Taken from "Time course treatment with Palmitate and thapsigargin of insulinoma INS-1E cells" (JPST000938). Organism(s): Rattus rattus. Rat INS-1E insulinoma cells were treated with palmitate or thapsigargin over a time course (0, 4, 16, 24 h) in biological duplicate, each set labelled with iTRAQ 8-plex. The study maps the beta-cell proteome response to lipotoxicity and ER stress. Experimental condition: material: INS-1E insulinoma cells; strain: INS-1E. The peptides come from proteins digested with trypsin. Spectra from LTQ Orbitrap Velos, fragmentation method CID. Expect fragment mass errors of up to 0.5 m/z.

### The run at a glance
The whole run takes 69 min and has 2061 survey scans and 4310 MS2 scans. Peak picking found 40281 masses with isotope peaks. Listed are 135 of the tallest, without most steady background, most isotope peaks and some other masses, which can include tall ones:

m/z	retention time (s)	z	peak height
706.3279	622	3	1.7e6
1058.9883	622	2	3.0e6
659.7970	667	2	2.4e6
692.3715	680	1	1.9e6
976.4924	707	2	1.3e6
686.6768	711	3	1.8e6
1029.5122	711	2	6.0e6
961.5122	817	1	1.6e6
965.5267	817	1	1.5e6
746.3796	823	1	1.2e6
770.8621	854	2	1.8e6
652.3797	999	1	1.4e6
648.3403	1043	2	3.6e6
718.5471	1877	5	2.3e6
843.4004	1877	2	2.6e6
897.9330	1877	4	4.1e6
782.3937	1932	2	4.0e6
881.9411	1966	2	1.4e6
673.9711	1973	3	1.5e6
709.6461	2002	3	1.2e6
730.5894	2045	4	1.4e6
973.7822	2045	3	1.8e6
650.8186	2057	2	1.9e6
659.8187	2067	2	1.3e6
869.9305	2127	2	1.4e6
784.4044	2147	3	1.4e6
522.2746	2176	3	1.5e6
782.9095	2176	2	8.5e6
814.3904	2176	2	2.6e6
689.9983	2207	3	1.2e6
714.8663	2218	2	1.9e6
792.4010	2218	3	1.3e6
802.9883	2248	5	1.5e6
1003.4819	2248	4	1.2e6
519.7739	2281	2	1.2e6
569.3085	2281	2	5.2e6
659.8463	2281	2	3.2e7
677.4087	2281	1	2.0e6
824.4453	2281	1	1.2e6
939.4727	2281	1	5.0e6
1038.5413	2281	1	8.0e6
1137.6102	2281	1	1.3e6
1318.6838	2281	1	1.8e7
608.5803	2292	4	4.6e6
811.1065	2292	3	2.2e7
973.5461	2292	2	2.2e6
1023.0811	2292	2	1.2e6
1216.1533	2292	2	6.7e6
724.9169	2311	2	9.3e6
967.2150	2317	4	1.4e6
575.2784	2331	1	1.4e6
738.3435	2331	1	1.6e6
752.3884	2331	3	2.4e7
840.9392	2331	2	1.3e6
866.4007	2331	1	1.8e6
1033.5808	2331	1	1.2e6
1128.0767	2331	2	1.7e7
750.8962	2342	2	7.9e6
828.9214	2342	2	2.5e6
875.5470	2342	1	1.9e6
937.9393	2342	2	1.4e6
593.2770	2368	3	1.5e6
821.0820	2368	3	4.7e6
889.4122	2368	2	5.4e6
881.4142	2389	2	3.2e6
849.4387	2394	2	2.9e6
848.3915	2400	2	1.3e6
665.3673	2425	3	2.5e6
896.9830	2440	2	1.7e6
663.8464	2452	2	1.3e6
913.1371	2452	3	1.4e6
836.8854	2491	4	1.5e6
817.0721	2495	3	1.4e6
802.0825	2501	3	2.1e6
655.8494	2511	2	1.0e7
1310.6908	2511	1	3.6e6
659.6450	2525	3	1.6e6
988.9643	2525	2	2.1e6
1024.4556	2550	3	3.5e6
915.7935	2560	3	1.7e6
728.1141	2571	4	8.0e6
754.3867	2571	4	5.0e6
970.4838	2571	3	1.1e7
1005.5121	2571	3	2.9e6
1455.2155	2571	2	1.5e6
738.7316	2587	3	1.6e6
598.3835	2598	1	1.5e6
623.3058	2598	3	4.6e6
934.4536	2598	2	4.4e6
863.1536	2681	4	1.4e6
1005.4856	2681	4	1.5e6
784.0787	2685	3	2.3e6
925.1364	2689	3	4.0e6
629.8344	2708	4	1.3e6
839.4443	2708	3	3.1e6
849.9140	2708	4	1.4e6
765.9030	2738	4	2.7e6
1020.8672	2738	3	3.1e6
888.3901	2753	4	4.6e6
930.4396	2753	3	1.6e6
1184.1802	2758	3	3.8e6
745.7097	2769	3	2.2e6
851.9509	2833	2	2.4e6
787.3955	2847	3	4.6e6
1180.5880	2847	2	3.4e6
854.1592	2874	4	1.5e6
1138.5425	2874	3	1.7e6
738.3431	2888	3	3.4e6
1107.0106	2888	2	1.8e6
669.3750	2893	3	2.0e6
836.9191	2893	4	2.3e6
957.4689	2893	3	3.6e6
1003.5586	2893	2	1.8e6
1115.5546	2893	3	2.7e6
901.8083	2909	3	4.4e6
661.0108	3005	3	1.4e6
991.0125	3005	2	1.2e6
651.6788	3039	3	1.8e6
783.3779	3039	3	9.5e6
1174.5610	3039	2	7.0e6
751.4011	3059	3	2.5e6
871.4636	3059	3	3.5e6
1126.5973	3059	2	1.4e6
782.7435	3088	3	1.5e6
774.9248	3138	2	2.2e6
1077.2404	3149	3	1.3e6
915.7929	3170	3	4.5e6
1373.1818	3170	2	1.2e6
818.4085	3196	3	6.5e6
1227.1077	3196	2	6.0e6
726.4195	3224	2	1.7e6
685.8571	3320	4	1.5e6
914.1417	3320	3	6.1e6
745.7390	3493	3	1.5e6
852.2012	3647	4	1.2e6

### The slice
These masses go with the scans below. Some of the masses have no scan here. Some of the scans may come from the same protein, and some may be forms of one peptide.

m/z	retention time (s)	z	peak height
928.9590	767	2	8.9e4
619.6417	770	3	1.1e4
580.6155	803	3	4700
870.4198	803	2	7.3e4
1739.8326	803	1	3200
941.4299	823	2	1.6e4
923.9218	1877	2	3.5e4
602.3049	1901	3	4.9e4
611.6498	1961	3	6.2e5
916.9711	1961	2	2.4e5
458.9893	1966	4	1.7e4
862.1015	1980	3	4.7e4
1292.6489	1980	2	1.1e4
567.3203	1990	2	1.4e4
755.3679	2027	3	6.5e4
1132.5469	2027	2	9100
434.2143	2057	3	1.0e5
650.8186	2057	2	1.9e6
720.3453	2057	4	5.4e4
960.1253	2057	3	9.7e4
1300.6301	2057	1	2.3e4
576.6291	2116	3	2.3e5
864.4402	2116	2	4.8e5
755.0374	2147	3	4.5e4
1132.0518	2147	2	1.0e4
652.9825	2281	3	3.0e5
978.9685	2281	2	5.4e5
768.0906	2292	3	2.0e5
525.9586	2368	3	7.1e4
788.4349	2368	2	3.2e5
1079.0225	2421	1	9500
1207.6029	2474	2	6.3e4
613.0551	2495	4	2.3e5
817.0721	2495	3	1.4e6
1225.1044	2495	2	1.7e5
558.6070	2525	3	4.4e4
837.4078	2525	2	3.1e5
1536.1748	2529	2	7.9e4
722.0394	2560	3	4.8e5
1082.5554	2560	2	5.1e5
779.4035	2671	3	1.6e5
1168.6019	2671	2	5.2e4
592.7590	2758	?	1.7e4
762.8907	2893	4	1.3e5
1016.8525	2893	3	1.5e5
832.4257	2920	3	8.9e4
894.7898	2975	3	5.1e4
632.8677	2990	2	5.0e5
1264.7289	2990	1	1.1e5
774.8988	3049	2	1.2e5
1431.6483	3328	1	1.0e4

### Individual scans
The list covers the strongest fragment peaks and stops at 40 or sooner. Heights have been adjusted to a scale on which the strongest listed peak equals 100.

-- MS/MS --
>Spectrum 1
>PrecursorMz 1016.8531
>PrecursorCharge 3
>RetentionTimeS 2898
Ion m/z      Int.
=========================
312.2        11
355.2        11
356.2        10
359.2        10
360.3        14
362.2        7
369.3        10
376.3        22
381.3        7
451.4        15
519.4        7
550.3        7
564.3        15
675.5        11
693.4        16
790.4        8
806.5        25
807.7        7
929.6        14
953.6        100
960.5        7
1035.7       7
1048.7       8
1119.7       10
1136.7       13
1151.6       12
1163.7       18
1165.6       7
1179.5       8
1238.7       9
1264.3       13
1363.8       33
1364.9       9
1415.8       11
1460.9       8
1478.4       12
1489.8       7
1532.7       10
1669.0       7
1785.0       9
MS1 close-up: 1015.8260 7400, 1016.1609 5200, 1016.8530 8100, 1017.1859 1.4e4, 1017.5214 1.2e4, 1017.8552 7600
ID: (itraq8)-DVSSLFPDVVNC(cam)M(ox)QTDNLELK(itraq8) [secure]
Annotated peaks:
451.4,y_1
519.4,b_2
564.3,y_2
675.5,y_3-H2O or b_4-H2O
693.4,y_3 or b_4
806.5,y_4 or b_5
953.6,b_6
1035.7,y_6
1048.7,y_15²⁺
1119.7,y_7-NH3
1136.7,y_7
1165.6,b_8
1363.8,b_10
1364.9,b_10 M+1
1460.9,b_11-NH3
1669.0,y_11-NH3
1785.0,y_12 or b_13

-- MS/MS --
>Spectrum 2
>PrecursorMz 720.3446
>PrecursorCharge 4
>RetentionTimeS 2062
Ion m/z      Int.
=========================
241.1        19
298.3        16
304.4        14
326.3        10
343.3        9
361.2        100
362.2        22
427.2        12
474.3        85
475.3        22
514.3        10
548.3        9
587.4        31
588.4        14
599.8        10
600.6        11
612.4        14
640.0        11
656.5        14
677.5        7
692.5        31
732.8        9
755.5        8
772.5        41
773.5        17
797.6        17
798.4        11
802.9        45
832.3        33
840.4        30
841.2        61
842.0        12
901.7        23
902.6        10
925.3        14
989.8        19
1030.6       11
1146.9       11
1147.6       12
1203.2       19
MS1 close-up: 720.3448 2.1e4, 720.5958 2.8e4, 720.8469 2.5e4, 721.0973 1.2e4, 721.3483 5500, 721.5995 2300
ID: (itraq8)-DSDRVAQSDGEESPAEEGQLLGER [probable]
Annotated peaks:
304.4,y_2
343.3,y_3-H2O
361.2,y_3
362.2,y_3 M+1
474.3,y_4
475.3,y_4 M+1
587.4,y_5
588.4,y_5 M+1
640.0,b_9²⁺
732.8,b_11²⁺
755.5,y_7-NH3
772.5,y_7
773.5,y_7 M+1
797.6,b_12²⁺
832.3,b_13-H2O²⁺
841.2,b_13²⁺
901.7,y_8
902.6,y_8 M+1
925.3,b_15²⁺
989.8,b_16²⁺
1030.6,y_9
1146.9,b_19²⁺
1203.2,b_20²⁺

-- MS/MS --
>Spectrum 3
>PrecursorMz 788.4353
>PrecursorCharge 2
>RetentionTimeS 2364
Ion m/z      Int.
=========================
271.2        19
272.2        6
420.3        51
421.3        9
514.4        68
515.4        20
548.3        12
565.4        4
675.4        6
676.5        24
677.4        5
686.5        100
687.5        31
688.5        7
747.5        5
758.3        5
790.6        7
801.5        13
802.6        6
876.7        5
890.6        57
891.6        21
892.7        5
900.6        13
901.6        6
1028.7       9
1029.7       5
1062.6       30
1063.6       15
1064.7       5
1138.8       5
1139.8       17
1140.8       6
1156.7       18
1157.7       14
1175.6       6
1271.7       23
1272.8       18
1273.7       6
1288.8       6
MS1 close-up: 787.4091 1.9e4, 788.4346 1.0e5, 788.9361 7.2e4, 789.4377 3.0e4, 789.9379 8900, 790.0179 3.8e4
ID: (itraq8)-DQQVDGDLLLR [secure]
Annotated peaks:
271.2,y_2-NH3
420.3,b_1
421.3,b_1 M+1
514.4,y_4
515.4,y_4 M+1
548.3,b_2
676.5,b_3
677.4,b_3 M+1
686.5,y_6
687.5,y_6 M+1
747.5,a_4
801.5,y_7
802.6,y_7 M+1
890.6,b_5
891.6,b_5 M+1
900.6,y_8
901.6,y_8 M+1
1028.7,y_9
1029.7,y_9 M+1
1062.6,b_7
1063.6,b_7 M+1
1138.8,y_10-H2O
1139.8,y_10-NH3
1140.8,y_10-NH3 M+1
1156.7,y_10
1157.7,y_10 M+1
1175.6,b_8
1271.7,b_9-NH3
1272.8,b_9-NH3 M+1
1288.8,b_9

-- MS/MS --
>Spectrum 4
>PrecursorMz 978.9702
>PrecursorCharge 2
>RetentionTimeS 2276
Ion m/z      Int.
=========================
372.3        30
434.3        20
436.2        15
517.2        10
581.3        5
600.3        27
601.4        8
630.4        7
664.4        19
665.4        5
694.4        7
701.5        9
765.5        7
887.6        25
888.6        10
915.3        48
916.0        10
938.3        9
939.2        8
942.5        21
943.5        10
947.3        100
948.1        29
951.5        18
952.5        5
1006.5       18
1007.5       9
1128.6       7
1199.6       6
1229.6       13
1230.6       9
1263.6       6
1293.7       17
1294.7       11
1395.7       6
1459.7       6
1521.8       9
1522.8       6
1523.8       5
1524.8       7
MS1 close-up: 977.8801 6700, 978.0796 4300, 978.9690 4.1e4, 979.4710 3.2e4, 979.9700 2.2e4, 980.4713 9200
ID: (itraq8)-EM(ox)LAADNLDIDNM(ox)R [secure]
Annotated peaks:
434.3,b_1
436.2,y_3
581.3,b_2
664.4,y_5
665.4,y_5 M+1
694.4,b_3
765.5,b_4
951.5,b_6
952.5,b_6 M+1
1006.5,y_8
1007.5,y_8 M+1
1263.6,y_11
1293.7,b_9
1294.7,b_9 M+1
1521.8,b_11
1522.8,b_11 M+1

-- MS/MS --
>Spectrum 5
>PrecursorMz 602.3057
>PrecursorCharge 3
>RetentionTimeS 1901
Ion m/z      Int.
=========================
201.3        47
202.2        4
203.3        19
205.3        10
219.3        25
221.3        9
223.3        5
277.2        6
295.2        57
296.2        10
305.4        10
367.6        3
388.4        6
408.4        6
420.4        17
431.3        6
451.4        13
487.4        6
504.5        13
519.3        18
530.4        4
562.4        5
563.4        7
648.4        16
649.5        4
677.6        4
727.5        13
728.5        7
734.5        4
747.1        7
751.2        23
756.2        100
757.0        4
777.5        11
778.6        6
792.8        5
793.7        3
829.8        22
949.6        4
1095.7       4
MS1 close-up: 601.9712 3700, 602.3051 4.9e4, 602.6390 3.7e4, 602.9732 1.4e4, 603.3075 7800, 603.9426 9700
ID: (itraq8)-DVEEGDEK(itraq8)FE [secure]
Annotated peaks:
277.2,y_2-H2O
295.2,y_2
420.4,b_1
519.3,b_2
648.4,b_3
649.5,b_3 M+1
727.5,y_3
728.5,y_3 M+1
747.1,b_8-H2O²⁺
756.2,b_8²⁺
777.5,b_4
778.6,b_4 M+1
829.8,b_9²⁺
949.6,b_6

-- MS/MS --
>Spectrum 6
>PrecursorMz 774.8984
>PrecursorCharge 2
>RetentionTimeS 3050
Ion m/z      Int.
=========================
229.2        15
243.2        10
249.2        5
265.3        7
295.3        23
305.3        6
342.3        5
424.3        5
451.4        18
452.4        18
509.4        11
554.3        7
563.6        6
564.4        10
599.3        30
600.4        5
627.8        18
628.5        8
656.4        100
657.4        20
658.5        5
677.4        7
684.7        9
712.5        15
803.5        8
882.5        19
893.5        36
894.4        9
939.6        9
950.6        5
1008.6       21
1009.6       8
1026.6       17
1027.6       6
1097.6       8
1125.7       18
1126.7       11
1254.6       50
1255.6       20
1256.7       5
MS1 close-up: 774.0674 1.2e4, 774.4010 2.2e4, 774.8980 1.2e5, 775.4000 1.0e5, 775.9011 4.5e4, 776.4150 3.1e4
ID: (itraq8)-FGFPEGSVELY [secure]
Annotated peaks:
295.3,y_2
452.4,b_1
509.4,b_2
628.5,a_3
656.4,b_3
657.4,b_3 M+1
882.5,b_5
893.5,y_8
894.4,y_8 M+1
939.6,b_6
1008.6,b_7-H2O
1026.6,b_7
1027.6,b_7 M+1
1097.6,y_10
1125.7,b_8
1126.7,b_8 M+1
1254.6,b_9
1255.6,b_9 M+1

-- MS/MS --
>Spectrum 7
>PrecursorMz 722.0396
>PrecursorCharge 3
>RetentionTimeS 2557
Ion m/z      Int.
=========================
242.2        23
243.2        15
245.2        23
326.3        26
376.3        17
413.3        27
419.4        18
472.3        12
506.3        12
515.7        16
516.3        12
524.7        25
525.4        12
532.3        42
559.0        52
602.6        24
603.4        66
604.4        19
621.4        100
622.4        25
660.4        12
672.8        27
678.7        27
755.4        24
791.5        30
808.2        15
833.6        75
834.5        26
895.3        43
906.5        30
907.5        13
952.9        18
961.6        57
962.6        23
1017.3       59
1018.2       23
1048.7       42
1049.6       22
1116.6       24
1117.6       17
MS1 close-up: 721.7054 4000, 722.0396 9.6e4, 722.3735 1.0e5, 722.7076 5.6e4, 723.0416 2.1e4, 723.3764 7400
ID: (itraq8)-NSDVLQSPLDSTARDEL [secure]
Annotated peaks:
376.3,y_3
419.4,b_1
506.3,b_2
532.3,y_4
559.0,y_10²⁺
602.6,y_11²⁺
603.4,y_5
621.4,b_3
622.4,b_3 M+1
791.5,y_7
808.2,b_13-H2O²⁺
833.6,b_5
834.5,b_5 M+1
895.3,b_14²⁺
906.5,y_8
907.5,y_8 M+1
952.9,b_15²⁺
961.6,b_6
962.6,b_6 M+1
1017.3,b_16²⁺
1048.7,b_7
1049.6,b_7 M+1
1116.6,y_10
1117.6,y_10 M+1

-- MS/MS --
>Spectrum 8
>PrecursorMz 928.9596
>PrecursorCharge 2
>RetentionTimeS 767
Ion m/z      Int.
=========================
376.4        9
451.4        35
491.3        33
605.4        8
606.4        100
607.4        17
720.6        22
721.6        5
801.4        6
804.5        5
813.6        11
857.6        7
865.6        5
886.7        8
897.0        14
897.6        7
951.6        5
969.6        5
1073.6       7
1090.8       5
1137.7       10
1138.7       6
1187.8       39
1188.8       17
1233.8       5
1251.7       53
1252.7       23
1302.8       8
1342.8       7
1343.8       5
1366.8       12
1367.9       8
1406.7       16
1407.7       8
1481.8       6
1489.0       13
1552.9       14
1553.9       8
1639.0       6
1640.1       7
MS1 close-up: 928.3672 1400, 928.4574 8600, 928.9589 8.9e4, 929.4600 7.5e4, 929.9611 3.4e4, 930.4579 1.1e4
ID: (itraq8)-ADDPTM(ox)GEGPDK(itraq8) [secure]
Annotated peaks:
376.4,b_1
451.4,y_1
491.3,b_2
606.4,b_3
607.4,b_3 M+1
720.6,y_4
721.6,y_4 M+1
804.5,b_5
951.6,b_6
1137.7,b_8
1138.7,b_8 M+1
1233.8,y_9-H2O
1251.7,y_9
1252.7,y_9 M+1
1366.8,y_10
1367.9,y_10 M+1
1406.7,b_11
1407.7,b_11 M+1
1481.8,y_11

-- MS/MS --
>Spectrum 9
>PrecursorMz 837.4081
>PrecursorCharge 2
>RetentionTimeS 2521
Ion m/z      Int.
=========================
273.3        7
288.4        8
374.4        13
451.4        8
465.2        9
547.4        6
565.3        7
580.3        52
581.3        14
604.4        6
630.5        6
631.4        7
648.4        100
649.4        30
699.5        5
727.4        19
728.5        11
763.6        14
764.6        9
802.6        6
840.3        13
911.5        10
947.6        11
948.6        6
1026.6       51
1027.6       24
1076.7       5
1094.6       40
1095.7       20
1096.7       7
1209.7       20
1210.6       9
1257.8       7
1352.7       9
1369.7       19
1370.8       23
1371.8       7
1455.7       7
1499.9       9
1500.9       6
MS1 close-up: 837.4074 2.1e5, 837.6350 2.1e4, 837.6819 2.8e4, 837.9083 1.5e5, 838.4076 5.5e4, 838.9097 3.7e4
ID: (itraq8)-C(cam)DFLADTSGLDR [secure]
Annotated peaks:
273.3,y_2-NH3
465.2,b_1
547.4,y_5
580.3,b_2
581.3,b_2 M+1
631.4,y_6-NH3
648.4,y_6
649.4,y_6 M+1
699.5,a_3
727.4,b_3
728.5,b_3 M+1
840.3,b_4
911.5,b_5
947.6,y_9
948.6,y_9 M+1
1026.6,b_6
1027.6,b_6 M+1
1076.7,y_10-H2O
1094.6,y_10
1095.7,y_10 M+1
1209.7,y_11
1210.6,y_11 M+1
1499.9,b_11
1500.9,b_11 M+1

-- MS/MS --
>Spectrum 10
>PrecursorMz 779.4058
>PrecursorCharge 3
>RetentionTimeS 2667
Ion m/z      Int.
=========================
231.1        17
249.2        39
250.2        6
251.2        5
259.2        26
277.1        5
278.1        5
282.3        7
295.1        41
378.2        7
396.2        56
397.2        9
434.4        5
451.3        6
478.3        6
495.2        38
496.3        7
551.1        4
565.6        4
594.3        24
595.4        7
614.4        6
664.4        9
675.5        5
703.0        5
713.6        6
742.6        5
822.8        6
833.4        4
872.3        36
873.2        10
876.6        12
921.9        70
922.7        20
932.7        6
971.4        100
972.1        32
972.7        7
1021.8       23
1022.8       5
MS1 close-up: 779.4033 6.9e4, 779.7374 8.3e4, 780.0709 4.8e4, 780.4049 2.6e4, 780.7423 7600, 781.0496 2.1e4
ID: (itraq8)-ELQSAVPRDVEDVVVTM(ox)E [secure]
Annotated peaks:
277.1,y_2-H2O
295.1,y_2
378.2,y_3-H2O
396.2,y_3
397.2,y_3 M+1
434.4,b_1
495.2,y_4
496.3,y_4 M+1
594.3,y_5
595.4,y_5 M+1
675.5,b_3
703.0,y_12²⁺
833.4,b_5
872.3,b_13²⁺
921.9,b_14²⁺
971.4,b_15²⁺
1021.8,b_16²⁺

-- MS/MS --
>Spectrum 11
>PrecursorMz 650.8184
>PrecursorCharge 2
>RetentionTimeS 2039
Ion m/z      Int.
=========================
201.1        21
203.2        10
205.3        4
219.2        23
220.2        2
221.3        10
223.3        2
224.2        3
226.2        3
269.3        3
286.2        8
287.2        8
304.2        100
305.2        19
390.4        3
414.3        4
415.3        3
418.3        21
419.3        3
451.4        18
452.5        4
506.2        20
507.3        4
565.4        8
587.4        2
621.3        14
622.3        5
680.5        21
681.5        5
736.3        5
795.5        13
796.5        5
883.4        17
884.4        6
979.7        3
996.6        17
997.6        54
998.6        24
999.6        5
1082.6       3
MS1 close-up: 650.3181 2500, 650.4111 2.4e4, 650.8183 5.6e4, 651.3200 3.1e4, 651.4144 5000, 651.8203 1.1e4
ID: (itraq8)-LFDDSDER [secure]
Annotated peaks:
286.2,y_2-H2O
287.2,y_2-NH3
304.2,y_2
390.4,a_1
418.3,b_1
506.2,y_4
507.3,y_4 M+1
565.4,b_2
621.3,y_5
622.3,y_5 M+1
680.5,b_3
681.5,b_3 M+1
736.3,y_6
795.5,b_4
796.5,b_4 M+1
883.4,y_7
884.4,y_7 M+1
979.7,b_6-H2O
997.6,b_6
998.6,b_6 M+1

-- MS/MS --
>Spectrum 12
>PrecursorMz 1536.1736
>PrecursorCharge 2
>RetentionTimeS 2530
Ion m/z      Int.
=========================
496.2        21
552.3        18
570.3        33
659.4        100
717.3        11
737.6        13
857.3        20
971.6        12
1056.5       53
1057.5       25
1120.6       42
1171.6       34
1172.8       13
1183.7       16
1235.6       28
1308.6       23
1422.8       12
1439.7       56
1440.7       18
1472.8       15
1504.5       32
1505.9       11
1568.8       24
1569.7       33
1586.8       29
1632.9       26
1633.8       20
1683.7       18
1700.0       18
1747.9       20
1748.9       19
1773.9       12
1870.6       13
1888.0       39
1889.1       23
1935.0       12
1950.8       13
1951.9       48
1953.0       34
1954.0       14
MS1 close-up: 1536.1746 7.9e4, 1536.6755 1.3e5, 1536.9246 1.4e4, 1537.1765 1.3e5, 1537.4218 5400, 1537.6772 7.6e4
ID: (ac)-VSVINTVDTSHEDM(ox)IHDAQM(ox)DYYGTR [probable]
Annotated peaks:
496.2,y_4
659.4,y_5
737.6,b_7-H2O
971.6,b_9
1120.6,y_9
1235.6,y_10
1422.8,b_13-NH3
1439.7,b_13
1440.7,b_13 M+1
1568.8,b_14-H2O
1586.8,b_14
1632.9,y_13
1633.8,y_13 M+1
1700.0,b_15
1747.9,y_14
1748.9,y_14 M+1
1935.0,b_17-NH3
1951.9,b_17
1953.0,b_17 M+1

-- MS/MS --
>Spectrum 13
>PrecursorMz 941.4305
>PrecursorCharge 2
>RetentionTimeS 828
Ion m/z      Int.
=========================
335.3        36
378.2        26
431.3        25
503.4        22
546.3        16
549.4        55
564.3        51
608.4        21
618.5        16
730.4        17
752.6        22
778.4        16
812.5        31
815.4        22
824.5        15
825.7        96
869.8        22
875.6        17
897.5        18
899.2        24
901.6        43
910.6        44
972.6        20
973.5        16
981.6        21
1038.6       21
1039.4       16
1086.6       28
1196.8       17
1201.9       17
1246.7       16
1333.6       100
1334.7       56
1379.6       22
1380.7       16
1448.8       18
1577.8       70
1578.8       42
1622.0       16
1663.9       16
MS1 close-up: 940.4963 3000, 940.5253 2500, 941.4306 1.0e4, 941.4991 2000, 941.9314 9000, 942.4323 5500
ID: (itraq8)-EDSC(cam)NAGPEDIQSR [secure]
Annotated peaks:
503.4,y_4
549.4,b_2
608.4,a_3
618.5,y_5
730.4,y_6-NH3
778.4,b_4-H2O
901.6,y_8
910.6,b_5
972.6,y_9
981.6,b_6
1038.6,b_7
1039.4,b_7 M+1
1086.6,y_10
1246.7,y_11
1333.6,y_12
1334.7,y_12 M+1
1379.6,b_10
1380.7,b_10 M+1
1448.8,y_13

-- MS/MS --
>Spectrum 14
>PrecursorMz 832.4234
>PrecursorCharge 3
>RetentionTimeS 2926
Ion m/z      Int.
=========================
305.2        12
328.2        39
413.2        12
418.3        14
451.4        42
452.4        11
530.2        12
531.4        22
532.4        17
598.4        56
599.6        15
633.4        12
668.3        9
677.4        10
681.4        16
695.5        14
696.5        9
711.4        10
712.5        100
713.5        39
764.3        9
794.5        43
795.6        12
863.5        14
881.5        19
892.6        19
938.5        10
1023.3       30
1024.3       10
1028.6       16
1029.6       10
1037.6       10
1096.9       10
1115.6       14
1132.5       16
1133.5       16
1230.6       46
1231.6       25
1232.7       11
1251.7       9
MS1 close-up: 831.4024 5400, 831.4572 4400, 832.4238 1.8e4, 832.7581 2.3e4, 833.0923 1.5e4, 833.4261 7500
ID: (itraq8)-TC(cam)DISFSDPDDLLNFK(itraq8) [secure]
Annotated peaks:
451.4,y_1
452.4,y_1 M+1
598.4,y_2
599.6,y_2 M+1
633.4,y_8²⁺
681.4,b_3
695.5,y_3-NH3
712.5,y_3
713.5,y_3 M+1
794.5,b_4
795.6,b_4 M+1
863.5,b_5-H2O
881.5,b_5
892.6,b_13²⁺
1023.3,b_15²⁺
1028.6,b_6
1029.6,b_6 M+1
1115.6,b_7
1230.6,b_8
1231.6,b_8 M+1

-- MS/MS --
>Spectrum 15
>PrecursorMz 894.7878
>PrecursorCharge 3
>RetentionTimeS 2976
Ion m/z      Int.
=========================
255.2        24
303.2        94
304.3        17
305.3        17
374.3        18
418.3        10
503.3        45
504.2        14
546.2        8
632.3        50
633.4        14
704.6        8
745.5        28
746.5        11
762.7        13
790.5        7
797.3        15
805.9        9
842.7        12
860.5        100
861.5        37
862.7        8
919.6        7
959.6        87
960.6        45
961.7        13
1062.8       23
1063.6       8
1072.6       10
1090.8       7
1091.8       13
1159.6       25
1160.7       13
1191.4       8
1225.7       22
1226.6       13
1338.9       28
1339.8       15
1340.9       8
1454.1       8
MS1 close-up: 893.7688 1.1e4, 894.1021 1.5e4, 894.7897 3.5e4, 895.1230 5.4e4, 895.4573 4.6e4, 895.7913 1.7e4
ID: (itraq8)-LQSAENDYINASLVDIEEAQR [secure]
Annotated peaks:
303.2,y_2
374.3,y_3
418.3,b_1
503.3,y_4
504.2,y_4 M+1
632.3,y_5
633.4,y_5 M+1
704.6,b_4
745.5,y_6
746.5,y_6 M+1
762.7,b_11²⁺
805.9,b_12²⁺
860.5,y_7
861.5,y_7 M+1
919.6,a_6
959.6,y_8
960.6,y_8 M+1
1062.8,b_7
1063.6,b_7 M+1
1072.6,y_9
1090.8,b_17²⁺
1159.6,y_10
1160.7,y_10 M+1
1225.7,b_8
1226.6,b_8 M+1
1338.9,b_9
1339.8,b_9 M+1

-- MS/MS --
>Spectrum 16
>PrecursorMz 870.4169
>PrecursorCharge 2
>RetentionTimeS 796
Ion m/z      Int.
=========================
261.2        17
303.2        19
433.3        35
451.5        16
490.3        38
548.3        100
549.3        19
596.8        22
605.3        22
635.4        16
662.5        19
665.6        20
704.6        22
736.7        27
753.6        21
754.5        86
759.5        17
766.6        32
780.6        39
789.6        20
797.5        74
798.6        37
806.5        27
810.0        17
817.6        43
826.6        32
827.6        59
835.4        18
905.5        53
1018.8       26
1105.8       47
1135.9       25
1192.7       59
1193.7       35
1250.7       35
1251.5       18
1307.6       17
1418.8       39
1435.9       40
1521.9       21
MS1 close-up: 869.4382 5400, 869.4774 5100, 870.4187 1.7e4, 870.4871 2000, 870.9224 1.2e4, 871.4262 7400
ID: (itraq8)-QDSSIGNEDESVR [secure]
Annotated peaks:
433.3,b_1
490.3,y_4
548.3,b_2
549.3,b_2 M+1
596.8,y_11²⁺
605.3,y_5
635.4,b_3
704.6,b_4-H2O
817.6,b_5-H2O
835.4,b_5
905.5,y_8
1018.8,y_9
1105.8,y_10
1135.9,b_8
1192.7,y_11
1193.7,y_11 M+1
1250.7,b_9
1251.5,b_9 M+1
1307.6,y_12

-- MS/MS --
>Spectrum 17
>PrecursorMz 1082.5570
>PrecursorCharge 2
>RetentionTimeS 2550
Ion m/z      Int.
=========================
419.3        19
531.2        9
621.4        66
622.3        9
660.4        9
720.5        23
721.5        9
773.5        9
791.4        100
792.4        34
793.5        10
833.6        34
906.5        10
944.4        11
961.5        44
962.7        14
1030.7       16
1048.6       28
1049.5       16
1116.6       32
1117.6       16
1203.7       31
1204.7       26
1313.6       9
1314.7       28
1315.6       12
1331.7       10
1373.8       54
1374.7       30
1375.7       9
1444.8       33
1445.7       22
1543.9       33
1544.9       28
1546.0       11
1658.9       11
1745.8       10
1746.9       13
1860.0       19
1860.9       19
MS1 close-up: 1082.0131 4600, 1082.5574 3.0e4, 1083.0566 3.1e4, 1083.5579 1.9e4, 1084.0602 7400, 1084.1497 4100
Same neutral mass as scan 7, in a different charge state and at about the same time. Shared peaks include that scan's b_1, b_3, b_5, b_6, b_7, y_7, y_8 and y_10.
ID: (itraq8)-NSDVLQSPLDSTARDEL [secure]
Annotated peaks:
419.3,b_1
621.4,b_3
622.3,b_3 M+1
720.5,b_4
721.5,b_4 M+1
773.5,y_7-H2O
791.4,y_7
792.4,y_7 M+1
833.6,b_5
906.5,y_8
961.5,b_6
962.7,b_6 M+1
1030.7,b_7-H2O
1048.6,b_7
1049.5,b_7 M+1
1116.6,y_10
1117.6,y_10 M+1
1203.7,y_11
1204.7,y_11 M+1
1313.6,y_12-H2O
1314.7,y_12-NH3
1315.6,y_12-NH3 M+1
1331.7,y_12
1373.8,b_10
1374.7,b_10 M+1
1444.8,y_13
1445.7,y_13 M+1
1543.9,y_14
1544.9,y_14 M+1
1658.9,y_15
1745.8,y_16
1746.9,y_16 M+1

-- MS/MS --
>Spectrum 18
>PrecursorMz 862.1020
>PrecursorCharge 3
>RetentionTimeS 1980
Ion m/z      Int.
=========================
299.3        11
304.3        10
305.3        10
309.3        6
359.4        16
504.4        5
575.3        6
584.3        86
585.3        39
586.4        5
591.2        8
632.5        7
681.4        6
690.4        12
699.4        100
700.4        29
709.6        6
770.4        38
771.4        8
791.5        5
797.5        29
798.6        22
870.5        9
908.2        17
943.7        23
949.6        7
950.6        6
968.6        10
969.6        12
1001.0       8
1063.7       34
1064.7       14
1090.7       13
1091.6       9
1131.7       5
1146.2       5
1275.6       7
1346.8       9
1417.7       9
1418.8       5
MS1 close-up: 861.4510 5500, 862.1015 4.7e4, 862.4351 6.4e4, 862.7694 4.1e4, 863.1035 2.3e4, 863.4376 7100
ID: (itraq8)-AQADTGTNPDAAAQVVADPQPSR [secure]
Annotated peaks:
359.4,y_3
504.4,b_2
575.3,b_3
584.3,y_5
585.3,y_5 M+1
681.4,y_6-H2O
690.4,b_4
699.4,y_6
700.4,y_6 M+1
709.6,b_12²⁺
770.4,y_7
771.4,y_7 M+1
791.5,b_5
908.2,b_16²⁺
943.7,b_17²⁺
949.6,b_7
968.6,y_9
1001.0,b_18²⁺
1063.7,b_8
1064.7,b_8 M+1
1275.6,b_10
1346.8,b_11
1417.7,b_12
1418.8,b_12 M+1

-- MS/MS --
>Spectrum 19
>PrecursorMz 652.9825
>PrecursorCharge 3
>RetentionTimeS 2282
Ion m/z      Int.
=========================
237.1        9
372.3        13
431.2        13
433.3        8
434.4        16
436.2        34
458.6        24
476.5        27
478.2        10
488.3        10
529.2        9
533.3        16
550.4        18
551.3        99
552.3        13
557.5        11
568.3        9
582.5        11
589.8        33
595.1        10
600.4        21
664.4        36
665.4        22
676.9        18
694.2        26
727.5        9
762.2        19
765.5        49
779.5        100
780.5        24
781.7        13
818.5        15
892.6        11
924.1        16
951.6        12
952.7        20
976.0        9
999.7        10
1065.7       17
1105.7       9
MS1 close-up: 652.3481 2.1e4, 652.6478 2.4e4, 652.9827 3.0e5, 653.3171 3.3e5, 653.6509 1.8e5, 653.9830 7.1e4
The same neutral mass as scan 4, at another charge and at about the same time. Shared peaks include scan 4's b_1, b_4, b_6, y_3 and y_5.
ID: (itraq8)-EM(ox)LAADNLDIDNM(ox)R [secure]
Annotated peaks:
434.4,b_1
436.2,y_3
476.5,b_6²⁺
533.3,y_4-H2O or b_7²⁺
551.3,y_4
552.3,y_4 M+1
589.8,b_8²⁺
664.4,y_5
765.5,b_4
779.5,y_6
780.5,y_6 M+1
818.5,b_5-H2O or b_12²⁺
951.6,b_6
1065.7,b_7

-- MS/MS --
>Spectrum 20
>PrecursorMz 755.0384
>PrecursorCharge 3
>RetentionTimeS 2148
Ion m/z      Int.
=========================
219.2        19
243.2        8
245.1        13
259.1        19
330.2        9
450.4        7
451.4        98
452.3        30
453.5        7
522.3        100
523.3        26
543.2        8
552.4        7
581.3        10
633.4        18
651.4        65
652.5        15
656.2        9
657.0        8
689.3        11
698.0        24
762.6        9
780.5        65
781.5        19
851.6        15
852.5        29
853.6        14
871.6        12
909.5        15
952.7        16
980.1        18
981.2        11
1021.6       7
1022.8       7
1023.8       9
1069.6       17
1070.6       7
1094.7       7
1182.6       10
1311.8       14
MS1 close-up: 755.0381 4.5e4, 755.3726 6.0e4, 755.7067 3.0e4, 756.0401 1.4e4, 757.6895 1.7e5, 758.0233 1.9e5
ID: (itraq8)-M(ox)EDGVGC(cam)LETAEEAK(itraq8) [secure]
Annotated peaks:
451.4,y_1
522.3,y_2
523.3,y_2 M+1
581.3,b_2
633.4,y_3-H2O
651.4,y_3
652.5,y_3 M+1
656.2,b_9²⁺
698.0,b_10-H2O²⁺ or y_10-NH3²⁺
762.6,y_4-H2O
780.5,y_4
781.5,y_4 M+1
851.6,y_5
852.5,b_5
853.6,b_5 M+1
871.6,b_13²⁺
909.5,b_6
952.7,y_6
1069.6,b_7
1070.6,b_7 M+1
1182.6,b_8
1311.8,b_9

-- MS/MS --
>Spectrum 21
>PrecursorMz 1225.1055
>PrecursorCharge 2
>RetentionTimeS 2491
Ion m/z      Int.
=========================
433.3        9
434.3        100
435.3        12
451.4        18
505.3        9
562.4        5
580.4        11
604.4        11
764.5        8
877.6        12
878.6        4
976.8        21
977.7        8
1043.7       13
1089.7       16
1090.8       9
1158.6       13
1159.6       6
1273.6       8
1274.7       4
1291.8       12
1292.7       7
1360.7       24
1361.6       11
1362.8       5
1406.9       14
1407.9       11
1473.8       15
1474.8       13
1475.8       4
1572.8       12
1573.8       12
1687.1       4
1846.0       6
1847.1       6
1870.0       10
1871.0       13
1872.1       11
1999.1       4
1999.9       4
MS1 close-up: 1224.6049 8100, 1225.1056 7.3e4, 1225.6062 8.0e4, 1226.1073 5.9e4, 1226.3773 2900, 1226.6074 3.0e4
ID: (itraq8)-EAVC(cam)IVLSDDTC(cam)SDEK(itraq8) [secure]
Annotated peaks:
433.3,y_1-H2O
434.3,b_1
435.3,b_1 M+1
451.4,y_1
505.3,b_2
562.4,y_2-H2O
580.4,y_2
604.4,b_3
764.5,b_4
877.6,b_5
878.6,b_5 M+1
976.8,b_6
977.7,b_6 M+1
1043.7,y_6
1089.7,b_7
1090.8,b_7 M+1
1158.6,y_7
1159.6,y_7 M+1
1273.6,y_8
1291.8,b_9
1292.7,b_9 M+1
1360.7,y_9
1361.6,y_9 M+1
1406.9,b_10
1407.9,b_10 M+1
1473.8,y_10
1474.8,y_10 M+1
1572.8,y_11
1573.8,y_11 M+1
1846.0,y_13
1847.1,y_13 M+1
1870.0,b_14
1871.0,b_14 M+1

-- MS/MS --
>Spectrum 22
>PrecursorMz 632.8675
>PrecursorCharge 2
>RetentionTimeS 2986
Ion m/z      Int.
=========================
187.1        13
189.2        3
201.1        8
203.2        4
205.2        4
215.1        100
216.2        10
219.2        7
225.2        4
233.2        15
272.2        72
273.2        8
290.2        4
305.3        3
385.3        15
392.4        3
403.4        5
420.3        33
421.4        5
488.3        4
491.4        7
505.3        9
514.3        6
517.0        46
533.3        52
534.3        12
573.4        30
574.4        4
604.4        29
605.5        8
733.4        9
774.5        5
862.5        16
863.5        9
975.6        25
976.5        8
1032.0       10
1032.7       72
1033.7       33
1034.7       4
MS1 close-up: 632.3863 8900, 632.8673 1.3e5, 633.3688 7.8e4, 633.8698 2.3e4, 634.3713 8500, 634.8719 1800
ID: (itraq8)-SVLEEIGLT [secure]
Annotated peaks:
215.1,y_2-H2O
233.2,y_2
272.2,y_3-H2O
290.2,y_3
385.3,y_4-H2O
392.4,b_1
403.4,y_4
491.4,b_2
514.3,y_5-H2O
604.4,b_3
605.5,b_3 M+1
733.4,b_4
774.5,y_7
862.5,b_5
863.5,b_5 M+1
975.6,b_6
976.5,b_6 M+1
1032.7,b_7
1033.7,b_7 M+1

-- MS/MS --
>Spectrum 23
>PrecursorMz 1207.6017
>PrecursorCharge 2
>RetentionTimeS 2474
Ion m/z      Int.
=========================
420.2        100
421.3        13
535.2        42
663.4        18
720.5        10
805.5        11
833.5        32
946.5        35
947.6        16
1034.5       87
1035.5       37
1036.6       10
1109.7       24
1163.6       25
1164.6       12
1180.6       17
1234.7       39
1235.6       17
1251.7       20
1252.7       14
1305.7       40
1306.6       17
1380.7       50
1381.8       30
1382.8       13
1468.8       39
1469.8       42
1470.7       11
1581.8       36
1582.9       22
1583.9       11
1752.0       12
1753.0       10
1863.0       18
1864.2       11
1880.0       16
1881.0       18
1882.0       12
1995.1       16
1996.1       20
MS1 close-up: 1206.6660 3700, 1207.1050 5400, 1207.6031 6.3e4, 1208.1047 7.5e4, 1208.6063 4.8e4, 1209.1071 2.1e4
ID: (itraq8)-DDQGILYAAEPTSAISSESR [secure]
Annotated peaks:
420.2,b_1
421.3,b_1 M+1
535.2,b_2
663.4,b_3
720.5,b_4
805.5,a_5
833.5,b_5
946.5,b_6
947.6,b_6 M+1
1034.5,y_10
1035.5,y_10 M+1
1109.7,b_7
1163.6,y_11 or b_8-NH3
1180.6,b_8
1234.7,y_12
1235.6,y_12 M+1
1251.7,b_9
1252.7,b_9 M+1
1305.7,y_13
1306.6,y_13 M+1
1380.7,b_10
1381.8,b_10 M+1
1468.8,y_14
1469.8,y_14 M+1
1581.8,y_15
1582.9,y_15 M+1
1752.0,y_17
1753.0,y_17 M+1
1880.0,y_18
1881.0,y_18 M+1
1995.1,y_19
1996.1,y_19 M+1

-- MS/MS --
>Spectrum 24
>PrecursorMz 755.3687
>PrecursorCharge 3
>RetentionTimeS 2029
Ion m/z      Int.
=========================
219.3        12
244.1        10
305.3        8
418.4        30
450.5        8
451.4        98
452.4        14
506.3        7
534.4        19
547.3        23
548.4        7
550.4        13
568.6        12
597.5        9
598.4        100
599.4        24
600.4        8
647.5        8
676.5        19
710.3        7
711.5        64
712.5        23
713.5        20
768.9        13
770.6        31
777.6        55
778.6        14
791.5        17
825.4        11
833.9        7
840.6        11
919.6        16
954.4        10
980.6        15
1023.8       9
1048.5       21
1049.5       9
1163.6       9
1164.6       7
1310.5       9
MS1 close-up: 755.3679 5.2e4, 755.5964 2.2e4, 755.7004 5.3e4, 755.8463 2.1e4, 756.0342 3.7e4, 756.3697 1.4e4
ID: (itraq8)-LEEDQEDM(ox)NELM(ox)K(itraq8) [secure]
Annotated peaks:
418.4,b_1
451.4,y_1
452.4,y_1 M+1
547.3,b_2
548.4,b_2 M+1
598.4,y_2
599.4,y_2 M+1
676.5,b_3
711.5,y_3
712.5,y_3 M+1
777.6,b_10²⁺
791.5,b_4
833.9,b_11²⁺
840.6,y_4
919.6,b_5
954.4,y_5
1048.5,b_6
1049.5,b_6 M+1
1163.6,b_7
1164.6,b_7 M+1
1310.5,b_8

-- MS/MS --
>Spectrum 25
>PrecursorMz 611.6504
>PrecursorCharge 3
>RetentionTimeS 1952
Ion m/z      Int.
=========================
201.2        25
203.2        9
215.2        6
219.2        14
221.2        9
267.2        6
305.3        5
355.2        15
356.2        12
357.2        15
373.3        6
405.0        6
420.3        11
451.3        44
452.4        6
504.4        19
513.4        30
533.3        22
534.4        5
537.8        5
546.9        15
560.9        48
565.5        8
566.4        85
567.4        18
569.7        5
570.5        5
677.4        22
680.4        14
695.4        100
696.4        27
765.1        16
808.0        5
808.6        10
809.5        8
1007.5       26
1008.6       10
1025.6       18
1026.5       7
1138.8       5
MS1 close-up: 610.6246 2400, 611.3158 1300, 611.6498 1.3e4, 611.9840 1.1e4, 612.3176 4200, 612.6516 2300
ID: (itraq8)-DIM(ox)EDTIEDK(itraq8) [secure]
Annotated peaks:
267.2,b_2²⁺
405.0,y_4²⁺
420.3,b_1
451.3,y_1
452.4,y_1 M+1
504.4,b_6-H2O²⁺ or y_6-NH3²⁺
533.3,b_2
534.4,b_2 M+1
560.9,b_7-H2O²⁺
566.4,y_2
567.4,y_2 M+1
569.7,b_7²⁺
677.4,y_3-H2O
680.4,b_3
695.4,y_3
696.4,y_3 M+1
808.6,y_4
1007.5,b_6-H2O or y_6-NH3
1025.6,b_6
1026.5,b_6 M+1
1138.8,b_7

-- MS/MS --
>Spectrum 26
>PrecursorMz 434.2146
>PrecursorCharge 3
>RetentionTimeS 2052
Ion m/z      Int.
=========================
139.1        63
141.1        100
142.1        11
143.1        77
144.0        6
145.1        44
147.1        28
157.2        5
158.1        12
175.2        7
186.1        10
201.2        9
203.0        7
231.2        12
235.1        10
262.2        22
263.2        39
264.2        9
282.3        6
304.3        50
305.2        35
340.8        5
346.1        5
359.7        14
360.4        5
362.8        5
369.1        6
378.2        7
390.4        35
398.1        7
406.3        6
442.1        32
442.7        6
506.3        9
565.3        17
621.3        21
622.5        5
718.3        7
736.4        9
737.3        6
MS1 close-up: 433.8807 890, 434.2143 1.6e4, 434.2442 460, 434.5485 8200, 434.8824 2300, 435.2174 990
The same neutral mass as scan 11, at another charge and at about the same time. Shared peaks include that scan's b_2, y_2, y_4, y_5 and y_6.
ID: (itraq8)-LFDDSDER [secure]
Annotated peaks:
157.2,y_1-H2O
158.1,y_1-NH3
175.2,y_1
304.3,y_2
359.7,y_6-H2O²⁺
390.4,a_1
442.1,b_5²⁺ or y_7²⁺
506.3,y_4
565.3,b_2
621.3,y_5
622.5,y_5 M+1
736.4,y_6
737.3,y_6 M+1

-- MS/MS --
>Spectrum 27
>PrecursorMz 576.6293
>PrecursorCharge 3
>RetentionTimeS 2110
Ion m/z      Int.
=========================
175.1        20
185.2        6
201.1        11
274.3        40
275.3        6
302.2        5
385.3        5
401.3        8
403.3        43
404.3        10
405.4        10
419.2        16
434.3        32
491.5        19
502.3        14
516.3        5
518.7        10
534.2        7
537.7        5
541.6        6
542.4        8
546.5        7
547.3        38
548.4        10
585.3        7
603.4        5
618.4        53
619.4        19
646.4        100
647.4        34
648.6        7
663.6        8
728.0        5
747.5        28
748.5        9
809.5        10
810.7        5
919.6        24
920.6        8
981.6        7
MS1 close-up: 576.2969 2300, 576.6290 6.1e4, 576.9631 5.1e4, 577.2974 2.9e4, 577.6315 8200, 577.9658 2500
ID: (itraq8)-ELAEDGYSGVEVR [secure]
Annotated peaks:
175.1,y_1
274.3,y_2
385.3,y_3-H2O
403.3,y_3
404.3,y_3 M+1
434.3,b_1
491.5,y_9²⁺
502.3,y_4
547.3,b_2
548.4,b_2 M+1
585.3,b_8²⁺
618.4,b_3
619.4,b_3 M+1
646.4,y_6
647.4,y_6 M+1
663.6,b_10²⁺
728.0,b_11²⁺
747.5,b_4
748.5,b_4 M+1
809.5,y_7
810.7,y_7 M+1
919.6,b_6
920.6,b_6 M+1
981.6,y_9

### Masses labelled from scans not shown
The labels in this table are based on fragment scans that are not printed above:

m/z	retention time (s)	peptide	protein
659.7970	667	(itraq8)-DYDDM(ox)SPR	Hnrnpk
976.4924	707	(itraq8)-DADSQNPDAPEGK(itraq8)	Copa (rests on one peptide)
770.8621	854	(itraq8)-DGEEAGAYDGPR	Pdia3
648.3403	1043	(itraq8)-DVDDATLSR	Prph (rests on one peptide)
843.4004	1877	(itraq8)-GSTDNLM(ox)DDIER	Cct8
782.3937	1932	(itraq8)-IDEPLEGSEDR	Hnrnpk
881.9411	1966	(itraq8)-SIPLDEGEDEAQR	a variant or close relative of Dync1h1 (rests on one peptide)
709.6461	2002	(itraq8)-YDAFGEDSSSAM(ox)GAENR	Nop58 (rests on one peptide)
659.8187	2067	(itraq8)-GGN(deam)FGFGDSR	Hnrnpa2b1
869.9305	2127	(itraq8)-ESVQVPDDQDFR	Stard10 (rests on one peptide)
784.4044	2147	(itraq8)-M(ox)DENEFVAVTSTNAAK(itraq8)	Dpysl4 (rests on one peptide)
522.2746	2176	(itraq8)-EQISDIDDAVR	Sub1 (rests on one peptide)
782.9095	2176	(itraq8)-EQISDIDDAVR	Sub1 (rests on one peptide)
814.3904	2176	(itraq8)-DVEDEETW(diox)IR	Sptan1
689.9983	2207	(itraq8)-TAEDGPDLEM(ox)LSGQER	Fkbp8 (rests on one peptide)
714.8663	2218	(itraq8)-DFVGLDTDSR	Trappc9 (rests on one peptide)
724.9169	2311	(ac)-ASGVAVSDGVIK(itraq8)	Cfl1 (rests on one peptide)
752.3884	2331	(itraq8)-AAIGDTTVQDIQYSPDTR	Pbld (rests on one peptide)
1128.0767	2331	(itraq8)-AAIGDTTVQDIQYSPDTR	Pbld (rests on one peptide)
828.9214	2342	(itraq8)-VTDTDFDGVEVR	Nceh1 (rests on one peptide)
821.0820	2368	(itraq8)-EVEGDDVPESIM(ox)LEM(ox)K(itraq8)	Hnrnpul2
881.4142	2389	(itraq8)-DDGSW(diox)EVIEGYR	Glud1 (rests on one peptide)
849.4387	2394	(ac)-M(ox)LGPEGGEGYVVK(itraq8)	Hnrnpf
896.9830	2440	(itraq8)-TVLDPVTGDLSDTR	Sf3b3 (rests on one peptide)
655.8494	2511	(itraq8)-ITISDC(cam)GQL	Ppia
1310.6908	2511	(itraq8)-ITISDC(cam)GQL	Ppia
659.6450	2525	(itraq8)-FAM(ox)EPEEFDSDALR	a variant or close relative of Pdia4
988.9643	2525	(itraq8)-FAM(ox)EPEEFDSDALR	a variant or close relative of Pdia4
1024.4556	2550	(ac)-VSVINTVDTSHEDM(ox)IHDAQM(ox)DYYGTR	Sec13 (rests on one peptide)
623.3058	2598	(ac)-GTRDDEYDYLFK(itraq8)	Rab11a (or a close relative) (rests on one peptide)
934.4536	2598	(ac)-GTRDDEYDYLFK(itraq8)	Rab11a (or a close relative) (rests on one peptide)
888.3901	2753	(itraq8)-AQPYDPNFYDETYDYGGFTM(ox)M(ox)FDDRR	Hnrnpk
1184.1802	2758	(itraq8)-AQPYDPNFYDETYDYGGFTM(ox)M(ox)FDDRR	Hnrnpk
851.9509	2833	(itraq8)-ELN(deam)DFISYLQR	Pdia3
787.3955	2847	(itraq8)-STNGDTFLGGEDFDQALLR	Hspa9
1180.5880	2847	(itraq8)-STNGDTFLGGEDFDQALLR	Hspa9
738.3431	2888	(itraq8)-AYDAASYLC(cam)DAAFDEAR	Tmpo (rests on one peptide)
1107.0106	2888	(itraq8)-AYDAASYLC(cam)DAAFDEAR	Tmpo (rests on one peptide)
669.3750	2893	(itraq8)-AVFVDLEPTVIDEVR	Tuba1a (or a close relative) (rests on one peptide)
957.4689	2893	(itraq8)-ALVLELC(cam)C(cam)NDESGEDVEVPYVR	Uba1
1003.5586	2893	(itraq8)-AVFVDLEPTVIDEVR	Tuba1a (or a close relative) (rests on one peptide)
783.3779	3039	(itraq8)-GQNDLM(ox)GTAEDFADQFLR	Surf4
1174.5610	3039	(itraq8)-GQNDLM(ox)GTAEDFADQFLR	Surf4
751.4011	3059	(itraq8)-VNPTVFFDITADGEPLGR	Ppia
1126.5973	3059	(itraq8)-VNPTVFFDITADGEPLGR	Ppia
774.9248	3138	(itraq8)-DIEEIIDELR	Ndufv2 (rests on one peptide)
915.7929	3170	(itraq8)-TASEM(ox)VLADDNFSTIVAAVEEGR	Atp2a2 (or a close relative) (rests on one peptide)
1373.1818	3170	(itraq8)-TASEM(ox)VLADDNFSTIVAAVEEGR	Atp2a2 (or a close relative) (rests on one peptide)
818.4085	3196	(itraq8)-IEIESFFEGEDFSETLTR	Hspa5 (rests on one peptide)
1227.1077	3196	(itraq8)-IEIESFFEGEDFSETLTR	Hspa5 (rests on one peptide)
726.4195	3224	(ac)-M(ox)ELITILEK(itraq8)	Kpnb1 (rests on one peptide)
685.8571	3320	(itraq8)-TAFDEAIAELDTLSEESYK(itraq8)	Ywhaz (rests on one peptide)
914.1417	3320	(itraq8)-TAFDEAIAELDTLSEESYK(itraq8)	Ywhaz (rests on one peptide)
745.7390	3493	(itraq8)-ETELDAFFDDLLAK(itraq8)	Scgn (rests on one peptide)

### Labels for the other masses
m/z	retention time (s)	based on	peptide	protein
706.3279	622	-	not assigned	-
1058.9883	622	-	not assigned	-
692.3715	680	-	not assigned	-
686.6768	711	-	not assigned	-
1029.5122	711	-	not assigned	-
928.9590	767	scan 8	(itraq8)-ADDPTM(ox)GEGPDK(itraq8)	Stxbp1 (or a close relative)
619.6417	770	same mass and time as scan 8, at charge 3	(itraq8)-ADDPTM(ox)GEGPDK(itraq8)	Stxbp1 (or a close relative)
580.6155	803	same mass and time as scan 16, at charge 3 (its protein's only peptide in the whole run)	(itraq8)-QDSSIGNEDESVR	Gemin5 (rests on one peptide)
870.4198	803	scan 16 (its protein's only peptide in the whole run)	(itraq8)-QDSSIGNEDESVR	Gemin5 (rests on one peptide)
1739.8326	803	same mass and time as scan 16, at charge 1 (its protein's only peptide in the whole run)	(itraq8)-QDSSIGNEDESVR	Gemin5 (rests on one peptide)
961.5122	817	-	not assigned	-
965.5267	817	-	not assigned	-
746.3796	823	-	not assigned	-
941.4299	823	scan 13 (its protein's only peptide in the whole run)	(itraq8)-EDSC(cam)NAGPEDIQSR	Mkln1 (rests on one peptide)
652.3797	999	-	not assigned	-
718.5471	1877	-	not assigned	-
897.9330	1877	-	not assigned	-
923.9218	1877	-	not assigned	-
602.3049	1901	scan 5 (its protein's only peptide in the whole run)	(itraq8)-DVEEGDEK(itraq8)FE	Sbds (rests on one peptide)
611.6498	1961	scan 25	(itraq8)-DIM(ox)EDTIEDK(itraq8)	Stxbp1 (or a close relative)
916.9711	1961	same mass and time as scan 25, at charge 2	(itraq8)-DIM(ox)EDTIEDK(itraq8)	Stxbp1 (or a close relative)
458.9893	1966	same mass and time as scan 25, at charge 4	(itraq8)-DIM(ox)EDTIEDK(itraq8)	Stxbp1 (or a close relative)
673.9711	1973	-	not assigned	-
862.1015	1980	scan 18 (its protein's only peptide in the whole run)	(itraq8)-AQADTGTNPDAAAQVVADPQPSR	Gipc3 (rests on one peptide)
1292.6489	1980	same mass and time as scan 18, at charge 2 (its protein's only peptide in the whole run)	(itraq8)-AQADTGTNPDAAAQVVADPQPSR	Gipc3 (rests on one peptide)
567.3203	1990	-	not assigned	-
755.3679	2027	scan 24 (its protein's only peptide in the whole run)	(itraq8)-LEEDQEDM(ox)NELM(ox)K(itraq8)	Myo18a (rests on one peptide)
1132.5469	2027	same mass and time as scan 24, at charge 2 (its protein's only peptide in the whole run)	(itraq8)-LEEDQEDM(ox)NELM(ox)K(itraq8)	Myo18a (rests on one peptide)
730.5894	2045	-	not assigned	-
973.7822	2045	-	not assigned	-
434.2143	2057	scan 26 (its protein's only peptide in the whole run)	(itraq8)-LFDDSDER	Htatsf1 (rests on one peptide)
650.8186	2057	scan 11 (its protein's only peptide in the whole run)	(itraq8)-LFDDSDER	Htatsf1 (rests on one peptide)
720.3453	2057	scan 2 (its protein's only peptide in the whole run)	(itraq8)-DSDRVAQSDGEESPAEEGQLLGER	Sec31a (rests on one peptide)
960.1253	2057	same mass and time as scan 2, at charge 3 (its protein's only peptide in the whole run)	(itraq8)-DSDRVAQSDGEESPAEEGQLLGER	Sec31a (rests on one peptide)
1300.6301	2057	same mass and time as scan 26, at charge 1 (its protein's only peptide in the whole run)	(itraq8)-LFDDSDER	Htatsf1 (rests on one peptide)
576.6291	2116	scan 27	(itraq8)-ELAEDGYSGVEVR	Rps3
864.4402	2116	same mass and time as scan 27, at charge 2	(itraq8)-ELAEDGYSGVEVR	Rps3
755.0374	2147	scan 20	(itraq8)-M(ox)EDGVGC(cam)LETAEEAK(itraq8)	Myh9
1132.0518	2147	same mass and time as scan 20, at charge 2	(itraq8)-M(ox)EDGVGC(cam)LETAEEAK(itraq8)	Myh9
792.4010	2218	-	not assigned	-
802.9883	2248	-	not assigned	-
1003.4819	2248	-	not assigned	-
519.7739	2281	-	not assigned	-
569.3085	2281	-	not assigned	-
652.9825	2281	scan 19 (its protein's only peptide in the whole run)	(itraq8)-EM(ox)LAADNLDIDNM(ox)R	Pus7 (rests on one peptide)
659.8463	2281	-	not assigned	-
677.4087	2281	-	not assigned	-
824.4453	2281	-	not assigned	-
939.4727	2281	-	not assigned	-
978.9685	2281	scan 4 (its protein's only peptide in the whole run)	(itraq8)-EM(ox)LAADNLDIDNM(ox)R	Pus7 (rests on one peptide)
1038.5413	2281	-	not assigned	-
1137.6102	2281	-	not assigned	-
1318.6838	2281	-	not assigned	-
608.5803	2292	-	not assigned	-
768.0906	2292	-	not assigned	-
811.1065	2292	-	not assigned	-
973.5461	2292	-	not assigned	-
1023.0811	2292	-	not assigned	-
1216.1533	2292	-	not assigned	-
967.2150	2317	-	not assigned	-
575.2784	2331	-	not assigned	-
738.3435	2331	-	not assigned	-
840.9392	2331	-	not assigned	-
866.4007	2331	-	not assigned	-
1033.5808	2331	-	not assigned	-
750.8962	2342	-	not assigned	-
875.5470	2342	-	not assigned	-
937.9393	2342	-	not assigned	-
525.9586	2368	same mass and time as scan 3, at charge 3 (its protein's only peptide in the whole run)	(itraq8)-DQQVDGDLLLR	Sarm1 (rests on one peptide)
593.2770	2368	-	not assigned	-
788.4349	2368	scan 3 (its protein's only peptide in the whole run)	(itraq8)-DQQVDGDLLLR	Sarm1 (rests on one peptide)
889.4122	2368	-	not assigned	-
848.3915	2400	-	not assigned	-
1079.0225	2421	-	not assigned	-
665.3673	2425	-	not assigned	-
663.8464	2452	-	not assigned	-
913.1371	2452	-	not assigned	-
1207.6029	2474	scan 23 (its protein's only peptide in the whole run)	(itraq8)-DDQGILYAAEPTSAISSESR	Vrk3 (rests on one peptide)
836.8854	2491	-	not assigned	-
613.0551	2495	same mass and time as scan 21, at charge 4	(itraq8)-EAVC(cam)IVLSDDTC(cam)SDEK(itraq8)	Vcp
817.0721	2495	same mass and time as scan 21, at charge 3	(itraq8)-EAVC(cam)IVLSDDTC(cam)SDEK(itraq8)	Vcp
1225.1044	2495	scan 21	(itraq8)-EAVC(cam)IVLSDDTC(cam)SDEK(itraq8)	Vcp
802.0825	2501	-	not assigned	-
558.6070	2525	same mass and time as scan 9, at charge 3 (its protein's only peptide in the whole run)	(itraq8)-C(cam)DFLADTSGLDR	Zfp280c (rests on one peptide)
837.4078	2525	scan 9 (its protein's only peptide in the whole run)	(itraq8)-C(cam)DFLADTSGLDR	Zfp280c (rests on one peptide)
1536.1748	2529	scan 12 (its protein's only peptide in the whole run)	(ac)-VSVINTVDTSHEDM(ox)IHDAQM(ox)DYYGTR	Sec13 (rests on one peptide)
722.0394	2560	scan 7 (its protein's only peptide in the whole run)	(itraq8)-NSDVLQSPLDSTARDEL	Colgalt1 (rests on one peptide)
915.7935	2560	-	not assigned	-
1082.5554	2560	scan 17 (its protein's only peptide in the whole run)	(itraq8)-NSDVLQSPLDSTARDEL	Colgalt1 (rests on one peptide)
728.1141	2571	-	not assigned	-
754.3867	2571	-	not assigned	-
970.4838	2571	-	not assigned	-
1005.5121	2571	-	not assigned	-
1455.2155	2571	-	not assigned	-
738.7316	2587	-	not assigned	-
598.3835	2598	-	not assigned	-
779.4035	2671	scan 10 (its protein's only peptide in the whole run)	(itraq8)-ELQSAVPRDVEDVVVTM(ox)E	Bysl (rests on one peptide)
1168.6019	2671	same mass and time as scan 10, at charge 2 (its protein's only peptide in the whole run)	(itraq8)-ELQSAVPRDVEDVVVTM(ox)E	Bysl (rests on one peptide)
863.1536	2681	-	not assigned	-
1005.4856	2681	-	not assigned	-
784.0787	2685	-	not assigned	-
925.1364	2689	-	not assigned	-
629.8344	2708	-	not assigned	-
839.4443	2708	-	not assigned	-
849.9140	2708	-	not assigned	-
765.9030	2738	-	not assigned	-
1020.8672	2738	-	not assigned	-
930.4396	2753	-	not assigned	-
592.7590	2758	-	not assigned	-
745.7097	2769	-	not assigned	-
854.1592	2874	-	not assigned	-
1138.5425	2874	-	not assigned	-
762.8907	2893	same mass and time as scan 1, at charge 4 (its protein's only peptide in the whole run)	(itraq8)-DVSSLFPDVVNC(cam)M(ox)QTDNLELK(itraq8)	Ap2b1 (rests on one peptide)
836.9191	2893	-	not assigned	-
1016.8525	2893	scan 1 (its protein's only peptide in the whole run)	(itraq8)-DVSSLFPDVVNC(cam)M(ox)QTDNLELK(itraq8)	Ap2b1 (rests on one peptide)
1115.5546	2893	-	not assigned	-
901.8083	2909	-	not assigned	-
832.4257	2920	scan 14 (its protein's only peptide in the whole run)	(itraq8)-TC(cam)DISFSDPDDLLNFK(itraq8)	Ube2m (rests on one peptide)
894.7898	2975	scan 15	(itraq8)-LQSAENDYINASLVDIEEAQR	Ptpn2
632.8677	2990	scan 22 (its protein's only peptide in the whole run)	(itraq8)-SVLEEIGLT	Ap1s2 (rests on one peptide)
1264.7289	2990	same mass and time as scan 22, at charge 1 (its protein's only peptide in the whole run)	(itraq8)-SVLEEIGLT	Ap1s2 (rests on one peptide)
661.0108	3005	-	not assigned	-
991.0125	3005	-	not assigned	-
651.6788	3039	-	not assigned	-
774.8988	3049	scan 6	(itraq8)-FGFPEGSVELY	Rps3
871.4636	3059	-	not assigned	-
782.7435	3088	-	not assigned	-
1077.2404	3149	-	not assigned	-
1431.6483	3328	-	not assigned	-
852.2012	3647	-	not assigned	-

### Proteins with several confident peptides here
- Scans 6 and 27: 2 peptides of Small ribosomal subunit protein uS3 (Rps3, P62909, Rattus norvegicus). These scans cover residues 28-40 and 77-87 of its 243 residues.
- Scans 8 and 25: 2 peptides of Isoform 2 of Syntaxin-binding protein 1 (Stxbp1, P61765-2, Rattus norvegicus). These scans cover residues 214-225 and 484-493 of its 603 residues. Each could also come from a close relative.